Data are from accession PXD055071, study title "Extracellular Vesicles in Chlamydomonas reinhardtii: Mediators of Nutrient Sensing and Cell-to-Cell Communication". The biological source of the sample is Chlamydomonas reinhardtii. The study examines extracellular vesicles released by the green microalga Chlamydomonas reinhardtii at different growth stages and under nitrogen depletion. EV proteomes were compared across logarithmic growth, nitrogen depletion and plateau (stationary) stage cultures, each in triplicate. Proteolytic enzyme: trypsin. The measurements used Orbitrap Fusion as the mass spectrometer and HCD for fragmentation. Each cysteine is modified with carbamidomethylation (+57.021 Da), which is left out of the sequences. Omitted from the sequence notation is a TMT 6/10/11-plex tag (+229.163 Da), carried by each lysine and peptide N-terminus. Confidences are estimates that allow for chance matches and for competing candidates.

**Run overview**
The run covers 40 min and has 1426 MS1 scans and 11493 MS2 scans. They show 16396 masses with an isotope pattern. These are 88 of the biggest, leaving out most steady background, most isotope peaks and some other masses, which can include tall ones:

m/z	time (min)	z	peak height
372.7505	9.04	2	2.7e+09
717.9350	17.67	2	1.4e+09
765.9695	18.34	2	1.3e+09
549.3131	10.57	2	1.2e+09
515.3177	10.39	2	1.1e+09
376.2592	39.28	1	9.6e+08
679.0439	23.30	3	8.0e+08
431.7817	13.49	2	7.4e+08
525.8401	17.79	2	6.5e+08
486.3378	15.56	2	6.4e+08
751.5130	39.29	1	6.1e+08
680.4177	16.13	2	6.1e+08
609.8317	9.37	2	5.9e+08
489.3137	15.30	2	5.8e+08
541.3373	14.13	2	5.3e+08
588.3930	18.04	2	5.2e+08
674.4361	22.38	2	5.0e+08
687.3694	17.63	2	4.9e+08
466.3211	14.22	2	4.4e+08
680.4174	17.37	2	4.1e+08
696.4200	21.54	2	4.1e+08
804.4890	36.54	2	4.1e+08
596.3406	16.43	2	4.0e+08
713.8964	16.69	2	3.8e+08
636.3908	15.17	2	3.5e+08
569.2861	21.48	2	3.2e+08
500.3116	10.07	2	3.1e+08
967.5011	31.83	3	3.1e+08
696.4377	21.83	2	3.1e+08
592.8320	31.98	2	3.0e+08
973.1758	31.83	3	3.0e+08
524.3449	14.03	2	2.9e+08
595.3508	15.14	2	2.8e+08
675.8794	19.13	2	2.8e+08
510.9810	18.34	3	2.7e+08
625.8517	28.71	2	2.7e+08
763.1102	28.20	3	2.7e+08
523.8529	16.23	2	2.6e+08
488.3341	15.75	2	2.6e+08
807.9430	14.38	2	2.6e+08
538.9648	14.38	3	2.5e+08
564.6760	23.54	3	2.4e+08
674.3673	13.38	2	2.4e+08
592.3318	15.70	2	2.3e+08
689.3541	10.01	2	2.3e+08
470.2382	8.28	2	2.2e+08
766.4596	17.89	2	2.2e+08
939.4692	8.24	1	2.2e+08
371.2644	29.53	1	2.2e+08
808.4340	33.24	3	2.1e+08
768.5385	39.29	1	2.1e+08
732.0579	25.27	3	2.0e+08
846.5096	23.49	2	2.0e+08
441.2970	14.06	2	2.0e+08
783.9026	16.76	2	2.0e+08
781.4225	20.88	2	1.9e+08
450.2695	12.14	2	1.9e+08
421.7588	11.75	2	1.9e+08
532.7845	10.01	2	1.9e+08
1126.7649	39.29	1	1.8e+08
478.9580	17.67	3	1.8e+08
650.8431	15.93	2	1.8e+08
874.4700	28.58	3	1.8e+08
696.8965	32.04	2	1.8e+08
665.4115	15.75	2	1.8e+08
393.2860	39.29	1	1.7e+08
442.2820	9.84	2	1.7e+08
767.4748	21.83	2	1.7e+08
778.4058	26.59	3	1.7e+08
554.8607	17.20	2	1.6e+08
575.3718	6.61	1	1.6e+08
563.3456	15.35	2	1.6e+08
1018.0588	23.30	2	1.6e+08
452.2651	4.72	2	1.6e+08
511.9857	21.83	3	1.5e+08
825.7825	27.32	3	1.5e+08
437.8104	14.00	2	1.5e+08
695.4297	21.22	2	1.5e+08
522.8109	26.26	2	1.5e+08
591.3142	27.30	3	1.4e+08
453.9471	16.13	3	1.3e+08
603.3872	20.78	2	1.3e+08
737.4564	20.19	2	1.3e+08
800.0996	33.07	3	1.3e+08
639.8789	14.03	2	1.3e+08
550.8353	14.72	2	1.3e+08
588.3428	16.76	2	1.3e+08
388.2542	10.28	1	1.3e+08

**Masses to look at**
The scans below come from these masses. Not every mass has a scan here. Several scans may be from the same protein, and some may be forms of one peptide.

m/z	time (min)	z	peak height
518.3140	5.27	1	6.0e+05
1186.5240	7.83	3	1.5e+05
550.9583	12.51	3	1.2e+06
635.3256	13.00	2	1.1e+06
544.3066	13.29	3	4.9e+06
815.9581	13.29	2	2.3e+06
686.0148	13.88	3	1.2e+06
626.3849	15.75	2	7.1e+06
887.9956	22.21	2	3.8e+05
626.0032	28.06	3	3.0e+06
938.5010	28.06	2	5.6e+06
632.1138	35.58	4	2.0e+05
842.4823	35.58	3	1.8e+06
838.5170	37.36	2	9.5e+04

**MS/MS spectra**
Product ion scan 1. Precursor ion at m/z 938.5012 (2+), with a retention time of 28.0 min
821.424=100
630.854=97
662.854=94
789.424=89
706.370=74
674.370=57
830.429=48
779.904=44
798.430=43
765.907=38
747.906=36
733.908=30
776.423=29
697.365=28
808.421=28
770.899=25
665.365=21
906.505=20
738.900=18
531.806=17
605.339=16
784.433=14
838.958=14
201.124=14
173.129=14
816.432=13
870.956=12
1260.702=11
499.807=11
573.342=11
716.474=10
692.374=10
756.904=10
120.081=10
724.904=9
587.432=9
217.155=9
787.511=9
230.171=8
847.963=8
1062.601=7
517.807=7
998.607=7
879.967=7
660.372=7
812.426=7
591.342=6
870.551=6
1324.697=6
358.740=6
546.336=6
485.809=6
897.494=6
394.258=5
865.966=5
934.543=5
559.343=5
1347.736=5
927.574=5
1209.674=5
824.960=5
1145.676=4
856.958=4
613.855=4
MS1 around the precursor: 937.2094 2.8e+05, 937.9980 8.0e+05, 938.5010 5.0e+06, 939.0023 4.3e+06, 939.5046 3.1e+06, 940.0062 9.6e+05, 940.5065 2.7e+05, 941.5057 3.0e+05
Assignment: KEAM(ox)GAFDSFTVV
How sure: 99%
Other candidates: none found
From: Oxygen-evolving enhancer protein 2, chloroplastic (PSBP, P11471)
Labelled peaks:
imm. F	120.081
internal TV-CO	173.129
internal TV	201.124
y(2)	217.155
cleaved tag	230.171
b(6)++	531.806
b(1)	587.432
b(7)++	605.339
b(8)++	662.854
b(9)-H2O++	697.365
b(9)++	706.370
b(2)	716.474
b(10)-H2O++	770.899
b(10)++	779.904
b(3)	787.511
b(11)-H2O++	821.424
b(11)++	830.429
b(4)-CH4SO	870.551
b(12)-H2O++	870.956
b(12)++	879.967
p-CH4SO++	906.505
b(5)-CH4SO	927.574
b(4)	934.543
b(6)-CH4SO	998.607
b(6)	1062.601
b(7)-CH4SO	1145.676
b(7)	1209.674
b(8)-CH4SO	1260.702
b(8)	1324.697
b(9)-CH4SO	1347.736

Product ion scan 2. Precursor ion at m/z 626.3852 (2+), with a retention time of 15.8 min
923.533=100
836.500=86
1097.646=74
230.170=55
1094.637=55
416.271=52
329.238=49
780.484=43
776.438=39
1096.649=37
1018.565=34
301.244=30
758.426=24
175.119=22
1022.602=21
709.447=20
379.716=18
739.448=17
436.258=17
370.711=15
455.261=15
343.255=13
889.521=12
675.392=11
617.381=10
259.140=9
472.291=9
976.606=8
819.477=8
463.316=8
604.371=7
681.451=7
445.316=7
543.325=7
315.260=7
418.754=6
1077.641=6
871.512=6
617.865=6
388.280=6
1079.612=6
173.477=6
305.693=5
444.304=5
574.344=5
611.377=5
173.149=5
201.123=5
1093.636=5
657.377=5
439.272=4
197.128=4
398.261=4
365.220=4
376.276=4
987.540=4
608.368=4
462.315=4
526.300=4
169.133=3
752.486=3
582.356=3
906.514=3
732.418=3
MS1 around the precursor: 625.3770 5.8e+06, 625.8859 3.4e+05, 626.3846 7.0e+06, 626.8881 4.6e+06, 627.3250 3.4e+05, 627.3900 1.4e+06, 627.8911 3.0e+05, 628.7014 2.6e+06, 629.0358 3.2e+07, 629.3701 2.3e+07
Assignment: VSPPVAPVTR
How sure: 99%
Other candidates: none found
From: Uncharacterized protein (CHLRE_12g554350v5, A0A2K3D5W8)
Labelled peaks:
internal PV-CO	169.133
y(1)	175.119
internal PV	197.128
internal VT	201.123
cleaved tag	230.170
y(2)-NH3	259.140
a(1)	301.244
b(1)	329.238
internal PPVA	365.220
a(2)	388.280
b(2)-H2O	398.261
b(2)	416.271
y(8)++	418.754
y(4)-NH3	455.261
y(4)	472.291
y(5)-NH3	526.300
y(5)	543.325
p-H2O++	617.381
a(5)	681.451
b(5)	709.447
y(7)	739.448
a(6)	752.486
b(6)	780.484
y(8)-NH3	819.477
y(8)	836.500
y(9)-NH3	906.514
y(9)	923.533
b(8)	976.606

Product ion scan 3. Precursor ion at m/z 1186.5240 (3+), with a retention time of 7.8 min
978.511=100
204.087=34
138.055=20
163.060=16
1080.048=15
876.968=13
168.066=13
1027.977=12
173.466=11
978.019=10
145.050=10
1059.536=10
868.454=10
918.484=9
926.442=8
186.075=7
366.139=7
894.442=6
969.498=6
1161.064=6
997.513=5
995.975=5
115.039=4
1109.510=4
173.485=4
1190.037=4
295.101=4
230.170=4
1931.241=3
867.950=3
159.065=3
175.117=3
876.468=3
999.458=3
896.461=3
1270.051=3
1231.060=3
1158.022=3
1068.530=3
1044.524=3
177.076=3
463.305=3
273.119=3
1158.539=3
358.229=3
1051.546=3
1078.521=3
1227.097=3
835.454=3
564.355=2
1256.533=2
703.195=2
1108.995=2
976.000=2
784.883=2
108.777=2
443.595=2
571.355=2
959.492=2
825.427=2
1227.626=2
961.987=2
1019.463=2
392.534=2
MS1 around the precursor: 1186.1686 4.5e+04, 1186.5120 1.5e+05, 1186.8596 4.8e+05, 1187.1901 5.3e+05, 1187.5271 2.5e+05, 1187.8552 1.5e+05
Assignment: unidentified

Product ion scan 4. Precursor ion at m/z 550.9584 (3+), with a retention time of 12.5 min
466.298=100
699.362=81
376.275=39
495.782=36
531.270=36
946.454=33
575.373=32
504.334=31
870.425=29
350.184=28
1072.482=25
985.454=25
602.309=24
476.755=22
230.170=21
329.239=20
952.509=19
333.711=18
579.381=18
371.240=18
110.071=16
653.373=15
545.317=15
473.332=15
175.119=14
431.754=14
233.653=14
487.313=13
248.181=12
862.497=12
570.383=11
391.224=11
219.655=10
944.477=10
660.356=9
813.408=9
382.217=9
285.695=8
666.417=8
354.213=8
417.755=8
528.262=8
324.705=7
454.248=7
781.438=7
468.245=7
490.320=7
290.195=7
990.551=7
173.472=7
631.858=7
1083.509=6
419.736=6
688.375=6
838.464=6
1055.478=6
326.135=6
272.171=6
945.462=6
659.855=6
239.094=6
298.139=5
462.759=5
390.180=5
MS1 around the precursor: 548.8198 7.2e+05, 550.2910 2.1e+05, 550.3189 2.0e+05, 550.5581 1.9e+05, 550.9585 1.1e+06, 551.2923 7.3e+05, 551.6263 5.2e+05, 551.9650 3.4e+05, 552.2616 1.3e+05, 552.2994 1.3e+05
Assignment: VHISN(deam)GNPACPVR
How sure: 99%
Other candidates: none found
From: Uncharacterized protein (CHLRE_12g554350v5, A0A2K3D5W8)
Labelled peaks:
imm. H	110.071
y(1)	175.119
cleaved tag	230.170
b(2)++	233.653
b(3)++	290.195
b(4)-H2O++	324.705
b(1)	329.239
b(4)++	333.711
y(6)++	350.184
y(3)-NH3	354.213
y(3)	371.240
b(5)-H2O++	382.217
b(5)++	391.224
b(6)++	419.736
b(2)	466.298
b(7)-NH3++	468.245
b(7)++	476.755
y(4)	531.270
b(3)	579.381
y(5)	602.309
b(4)	666.417
y(6)	699.362
b(5)	781.438
y(7)	813.408
b(6)	838.464
y(8)	870.425
b(7)	952.509
y(9)	985.454
y(10)	1072.482

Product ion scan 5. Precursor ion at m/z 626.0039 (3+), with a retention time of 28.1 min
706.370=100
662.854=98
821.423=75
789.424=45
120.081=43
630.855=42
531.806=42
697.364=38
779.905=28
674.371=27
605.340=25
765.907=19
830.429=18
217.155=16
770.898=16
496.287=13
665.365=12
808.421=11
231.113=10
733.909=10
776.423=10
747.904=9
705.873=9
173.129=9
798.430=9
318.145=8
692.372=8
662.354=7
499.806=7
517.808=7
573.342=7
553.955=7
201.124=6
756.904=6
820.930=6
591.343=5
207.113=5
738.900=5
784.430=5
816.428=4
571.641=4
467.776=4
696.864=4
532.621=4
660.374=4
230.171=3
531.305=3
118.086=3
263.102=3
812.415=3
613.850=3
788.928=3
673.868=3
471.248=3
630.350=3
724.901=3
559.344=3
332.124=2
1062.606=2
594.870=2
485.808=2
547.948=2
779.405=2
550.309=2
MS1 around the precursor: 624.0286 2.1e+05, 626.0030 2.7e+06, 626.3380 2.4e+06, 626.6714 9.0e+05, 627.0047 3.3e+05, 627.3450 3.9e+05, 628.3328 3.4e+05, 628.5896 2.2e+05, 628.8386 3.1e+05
The same neutral mass as scan 1, in a different charge state and at about the same time. Shared peaks include that scan's b(6), b(6)++, b(7)++, b(8)++, b(9)++, b(10)++, b(11)++ and y(2).
Assignment: KEAM(ox)GAFDSFTVV
How sure: 99%
Other candidates: none found
From: Oxygen-evolving enhancer protein 2, chloroplastic (PSBP, P11471)
Labelled peaks:
y(1)	118.086
imm. F	120.081
internal TV-CO	173.129
internal TV	201.124
y(2)	217.155
cleaved tag	230.171
internal FD	263.102
b(4)++	467.776
b(5)++	496.287
b(6)++	531.806
b(7)++	605.340
b(8)++	662.854
b(9)-H2O++	697.364
b(9)++	706.370
b(10)-H2O++	770.898
b(10)++	779.905
b(11)-H2O++	821.423
b(11)++	830.429
b(6)	1062.606

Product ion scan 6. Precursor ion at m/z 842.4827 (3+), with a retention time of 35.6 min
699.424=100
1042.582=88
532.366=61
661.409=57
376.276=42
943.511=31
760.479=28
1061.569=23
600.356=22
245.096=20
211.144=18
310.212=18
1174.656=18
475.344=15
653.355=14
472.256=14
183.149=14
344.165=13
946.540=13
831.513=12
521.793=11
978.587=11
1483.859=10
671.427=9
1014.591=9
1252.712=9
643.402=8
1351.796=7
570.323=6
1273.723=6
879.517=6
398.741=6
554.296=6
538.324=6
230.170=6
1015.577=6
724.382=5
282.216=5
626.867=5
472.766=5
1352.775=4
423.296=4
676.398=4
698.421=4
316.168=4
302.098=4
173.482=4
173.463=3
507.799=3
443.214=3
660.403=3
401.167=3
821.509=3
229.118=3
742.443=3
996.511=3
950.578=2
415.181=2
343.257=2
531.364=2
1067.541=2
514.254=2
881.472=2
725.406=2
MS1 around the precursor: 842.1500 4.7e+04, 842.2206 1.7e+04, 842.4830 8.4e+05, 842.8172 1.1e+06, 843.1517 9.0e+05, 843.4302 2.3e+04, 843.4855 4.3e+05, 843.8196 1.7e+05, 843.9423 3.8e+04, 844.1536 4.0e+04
Assignment: IEQVPM(ox)VPLVLDDAVEGVK
How sure: 99%
Other candidates: none found
From: Large ribosomal subunit protein uL4 C-terminal domain-containing protein (CHLRE_09g397697v5, A8J0I0)
Labelled peaks:
internal PL-CO	183.149
internal PL	211.144
internal LD	229.118
cleaved tag	230.170
internal PM(ox)	245.096
internal DDA	302.098
internal VPL	310.212
b(1)	343.257
internal VPM(ox)	344.165
y(1)	376.276
internal DDAV	401.167
internal LDDA	415.181
internal PLVL	423.296
internal VLDD	443.214
y(2)	475.344
y(3)	532.366
internal PLVLD	538.324
b(3)	600.356
y(4)-H2O	643.402
internal PLVLDD	653.355
y(4)	661.409
a(4)	671.427
b(4)	699.424
y(5)	760.479
y(6)	831.513
b(6)-CH4SO	879.517
b(6)	943.511
y(7)	946.540
b(7)-CH4SO	978.587
a(7)	1014.591
b(7)	1042.582
y(8)	1061.569
y(9)	1174.656
b(9)	1252.712
y(10)	1273.723
b(10)	1351.796
y(12)	1483.859

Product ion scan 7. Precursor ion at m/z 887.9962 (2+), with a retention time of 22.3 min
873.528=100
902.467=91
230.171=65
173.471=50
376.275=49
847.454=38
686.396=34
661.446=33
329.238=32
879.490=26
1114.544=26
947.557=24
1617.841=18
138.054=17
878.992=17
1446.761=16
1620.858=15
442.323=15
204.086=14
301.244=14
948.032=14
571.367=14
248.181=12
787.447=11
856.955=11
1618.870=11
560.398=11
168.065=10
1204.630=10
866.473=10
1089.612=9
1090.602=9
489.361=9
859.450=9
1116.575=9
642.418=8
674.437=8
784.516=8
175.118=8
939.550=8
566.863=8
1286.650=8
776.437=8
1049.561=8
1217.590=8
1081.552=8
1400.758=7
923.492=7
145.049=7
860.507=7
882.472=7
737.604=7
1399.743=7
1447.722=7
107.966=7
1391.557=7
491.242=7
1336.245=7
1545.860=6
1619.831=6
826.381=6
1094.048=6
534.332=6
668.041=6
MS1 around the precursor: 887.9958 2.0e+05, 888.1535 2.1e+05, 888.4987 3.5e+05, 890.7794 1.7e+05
Assignment: VLEDTDPDTAIK
How sure: 99%
Other candidates: none found
From: Gamma-soluble NSF attachment protein (CHLRE_08g385700v5, A0A2K3DIC8)
Labelled peaks:
cleaved tag	230.171
a(1)	301.244
b(1)	329.238
y(1)	376.275
b(2)	442.323
y(2)	489.361
y(3)	560.398
b(3)	571.367
y(4)	661.446
b(4)	686.396
b(5)	787.447
y(6)	873.528
p-H2O++	878.992
p-NH3++	879.490
b(6)	902.467
y(8)	1089.612
b(8)	1114.544
y(9)	1204.630
b(10)	1286.650
b(11)	1399.743
b(11) M+1	1400.758
y(11)	1446.761

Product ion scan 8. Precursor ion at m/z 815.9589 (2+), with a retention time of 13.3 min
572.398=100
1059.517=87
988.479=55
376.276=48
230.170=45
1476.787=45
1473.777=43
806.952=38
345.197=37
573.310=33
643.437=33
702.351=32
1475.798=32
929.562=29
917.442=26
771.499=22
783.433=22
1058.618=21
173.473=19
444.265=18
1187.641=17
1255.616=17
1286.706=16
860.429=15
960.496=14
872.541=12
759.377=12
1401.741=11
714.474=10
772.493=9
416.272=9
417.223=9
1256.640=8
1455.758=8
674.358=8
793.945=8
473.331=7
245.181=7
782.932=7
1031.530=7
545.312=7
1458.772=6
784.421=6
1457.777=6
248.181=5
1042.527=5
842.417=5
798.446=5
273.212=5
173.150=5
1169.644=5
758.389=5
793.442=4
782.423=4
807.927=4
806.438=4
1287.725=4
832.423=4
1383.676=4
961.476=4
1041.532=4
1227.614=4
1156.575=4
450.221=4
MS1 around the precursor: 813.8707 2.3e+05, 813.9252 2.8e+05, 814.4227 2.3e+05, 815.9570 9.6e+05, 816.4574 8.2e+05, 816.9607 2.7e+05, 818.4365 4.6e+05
Assignment: DVEEGTGAAPVK
How sure: 99%
Other candidates: none found
From: peptidylprolyl isomerase (CHLRE_16g675550v5, A0A2K3CVF0)
Labelled peaks:
cleaved tag	230.170
b(1)	345.197
y(1)	376.276
a(2)	416.272
b(2)	444.265
a(3)	545.312
y(3)	572.398
b(3)	573.310
y(4)	643.437
a(4)	674.358
b(4)	702.351
y(5)	714.474
b(5)	759.377
y(6)	771.499
p-H2O++	806.952
a(6)	832.423
b(6)-H2O	842.417
b(6)	860.429
y(7)	872.541
b(7)	917.442
y(8)	929.562
b(8)	988.479
y(9)	1058.618
b(9)	1059.517
b(10)	1156.575
y(10)-H2O	1169.644
y(10)	1187.641
y(11)	1286.706

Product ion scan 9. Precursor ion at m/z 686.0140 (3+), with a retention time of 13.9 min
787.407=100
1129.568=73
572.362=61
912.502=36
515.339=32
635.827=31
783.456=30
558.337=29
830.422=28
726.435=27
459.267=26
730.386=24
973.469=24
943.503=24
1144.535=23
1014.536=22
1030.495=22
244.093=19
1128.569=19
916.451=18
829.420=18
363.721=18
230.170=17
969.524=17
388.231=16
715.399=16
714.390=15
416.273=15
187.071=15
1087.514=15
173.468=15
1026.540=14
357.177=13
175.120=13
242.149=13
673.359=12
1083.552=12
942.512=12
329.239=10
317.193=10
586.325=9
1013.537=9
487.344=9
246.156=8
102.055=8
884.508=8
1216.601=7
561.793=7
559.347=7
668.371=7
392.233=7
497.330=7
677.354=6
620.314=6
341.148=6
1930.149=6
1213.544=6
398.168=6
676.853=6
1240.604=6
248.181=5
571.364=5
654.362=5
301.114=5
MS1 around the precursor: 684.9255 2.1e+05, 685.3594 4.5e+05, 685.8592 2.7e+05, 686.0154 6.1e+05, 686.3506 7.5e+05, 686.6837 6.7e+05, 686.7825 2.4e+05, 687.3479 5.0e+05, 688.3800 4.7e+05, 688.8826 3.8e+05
Assignment: VSVGPGGEGGGGEGGDVAAAAR
How sure: 99%
Other candidates: none found
From: Ion transport domain-containing protein (CHLRE_16g655950v5, A0A2K3CT75)
Labelled peaks:
imm. E	102.055
y(1)	175.120
internal GE	187.071
cleaved tag	230.170
internal VAA	242.149
internal GGE	244.093
y(2)	246.156
internal GGEG	301.114
y(3)	317.193
b(1)	329.239
internal PGGE	341.148
internal DVAA	357.177
y(4)	388.231
internal PGGEG	398.168
b(2)	416.273
y(5)	459.267
a(3)	487.344
b(3)-H2O	497.330
b(3)	515.339
y(6)	558.337
b(4)	572.362
y(7)	673.359
b(6)	726.435
y(8)	730.386
b(7)	783.456
y(9)	787.407
a(8)	884.508
b(8)	912.502
y(10)	916.451
b(9)	969.524
y(11)	973.469
b(10)	1026.540
y(12)	1030.495
b(11)	1083.552
y(13)	1087.514
y(14)	1144.535

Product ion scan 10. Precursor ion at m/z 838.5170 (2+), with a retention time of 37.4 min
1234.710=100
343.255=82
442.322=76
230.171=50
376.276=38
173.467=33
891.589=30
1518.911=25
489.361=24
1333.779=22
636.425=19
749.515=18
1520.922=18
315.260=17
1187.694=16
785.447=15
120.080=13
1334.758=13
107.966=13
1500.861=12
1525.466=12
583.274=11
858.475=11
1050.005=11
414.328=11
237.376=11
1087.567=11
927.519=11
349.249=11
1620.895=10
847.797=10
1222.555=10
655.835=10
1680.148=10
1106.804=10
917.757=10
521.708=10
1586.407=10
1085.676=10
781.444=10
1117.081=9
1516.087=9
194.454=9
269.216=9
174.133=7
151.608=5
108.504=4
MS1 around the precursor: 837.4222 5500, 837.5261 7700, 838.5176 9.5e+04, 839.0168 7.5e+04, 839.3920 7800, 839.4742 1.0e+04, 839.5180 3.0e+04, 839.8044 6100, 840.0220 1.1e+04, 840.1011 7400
Assignment: IVPMDAALFLK
How sure: 99%
Other candidates: none found
From: Small-subunit processome Utp12 domain-containing protein (CHLRE_12g538500v5, A0A2K3D5C1)
Labelled peaks:
imm. F	120.080
cleaved tag	230.171
a(1)	315.260
b(1)	343.255
y(1)	376.276
a(2)	414.328
b(2)	442.322
y(2)	489.361
y(3)	636.425
y(4)	749.515
b(5)	785.447
y(6)	891.589
b(7)	927.519
y(9)	1234.710
y(10)	1333.779

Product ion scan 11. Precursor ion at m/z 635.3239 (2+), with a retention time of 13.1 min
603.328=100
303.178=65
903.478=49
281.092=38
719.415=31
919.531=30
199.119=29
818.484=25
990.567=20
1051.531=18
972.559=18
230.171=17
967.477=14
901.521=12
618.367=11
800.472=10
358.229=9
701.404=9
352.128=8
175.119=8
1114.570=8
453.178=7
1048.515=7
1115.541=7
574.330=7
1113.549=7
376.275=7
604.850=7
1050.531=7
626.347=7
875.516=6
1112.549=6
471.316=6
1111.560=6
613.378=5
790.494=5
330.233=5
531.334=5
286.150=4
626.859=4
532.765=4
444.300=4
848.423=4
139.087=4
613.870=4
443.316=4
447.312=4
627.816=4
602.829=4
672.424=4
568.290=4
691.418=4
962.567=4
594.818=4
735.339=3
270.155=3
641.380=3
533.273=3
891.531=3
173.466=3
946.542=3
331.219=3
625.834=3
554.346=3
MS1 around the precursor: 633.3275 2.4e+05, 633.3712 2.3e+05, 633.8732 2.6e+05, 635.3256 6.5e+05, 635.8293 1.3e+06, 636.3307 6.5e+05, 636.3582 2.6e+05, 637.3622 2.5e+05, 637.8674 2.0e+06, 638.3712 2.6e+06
Assignment: QLM(ox)SFDQR
How sure: 90%
Other candidates: none found
From: Uncharacterized protein (CHLRE_12g554350v5, A0A2K3D5W8)
Labelled peaks:
y(1)	175.119
cleaved tag	230.171
y(2)-NH3	286.150
y(2)	303.178
a(1)	330.233
b(1)	358.229
a(2)	443.316
b(2)	471.316
b(3)-CH4SO	554.346
p-CH4SO++	603.328
b(4)-CH4SO	641.380
y(6)-CH4SO	735.339
y(7)-CH4SO	848.423
b(6)-CH4SO	903.478
b(6)	967.477

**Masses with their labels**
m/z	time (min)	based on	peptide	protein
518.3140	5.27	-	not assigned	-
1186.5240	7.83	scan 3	not assigned	-
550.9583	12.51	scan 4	VHISN(deam)GNPACPVR	Uncharacterized protein (A0A2K3D5W8)
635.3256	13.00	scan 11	QLM(ox)SFDQR	Uncharacterized protein (A0A2K3D5W8)
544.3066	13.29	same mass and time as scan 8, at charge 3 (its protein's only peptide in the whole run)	DVEEGTGAAPVK	peptidylprolyl isomerase (A0A2K3CVF0) (rests on one peptide)
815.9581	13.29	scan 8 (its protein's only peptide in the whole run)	DVEEGTGAAPVK	peptidylprolyl isomerase (A0A2K3CVF0) (rests on one peptide)
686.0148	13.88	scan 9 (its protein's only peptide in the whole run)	VSVGPGGEGGGGEGGDVAAAAR	Ion transport domain-containing protein (A0A2K3CT75) (rests on one peptide)
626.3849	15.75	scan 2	VSPPVAPVTR	Uncharacterized protein (A0A2K3D5W8)
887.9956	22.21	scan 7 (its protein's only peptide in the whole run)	VLEDTDPDTAIK	Gamma-soluble NSF attachment protein (A0A2K3DIC8) (rests on one peptide)
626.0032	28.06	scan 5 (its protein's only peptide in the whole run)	KEAM(ox)GAFDSFTVV	PSBP (rests on one peptide)
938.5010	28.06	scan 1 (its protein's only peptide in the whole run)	KEAM(ox)GAFDSFTVV	PSBP (rests on one peptide)
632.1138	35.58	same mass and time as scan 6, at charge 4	IEQVPM(ox)VPLVLDDAVEGVK	Large ribosomal subunit protein uL4 C-terminal domain-containing protein (A8J0I0)
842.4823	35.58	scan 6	IEQVPM(ox)VPLVLDDAVEGVK	Large ribosomal subunit protein uL4 C-terminal domain-containing protein (A8J0I0)
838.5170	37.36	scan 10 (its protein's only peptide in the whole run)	IVPMDAALFLK	Small-subunit processome Utp12 domain-containing protein (A0A2K3D5C1) (rests on one peptide)

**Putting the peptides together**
- Scans 2, 4 and 11: 3 peptides of Uncharacterized protein (CHLRE_12g554350v5, A0A2K3D5W8). These scans cover residues 163-175, 221-228 and 233-242 of its 353 residues.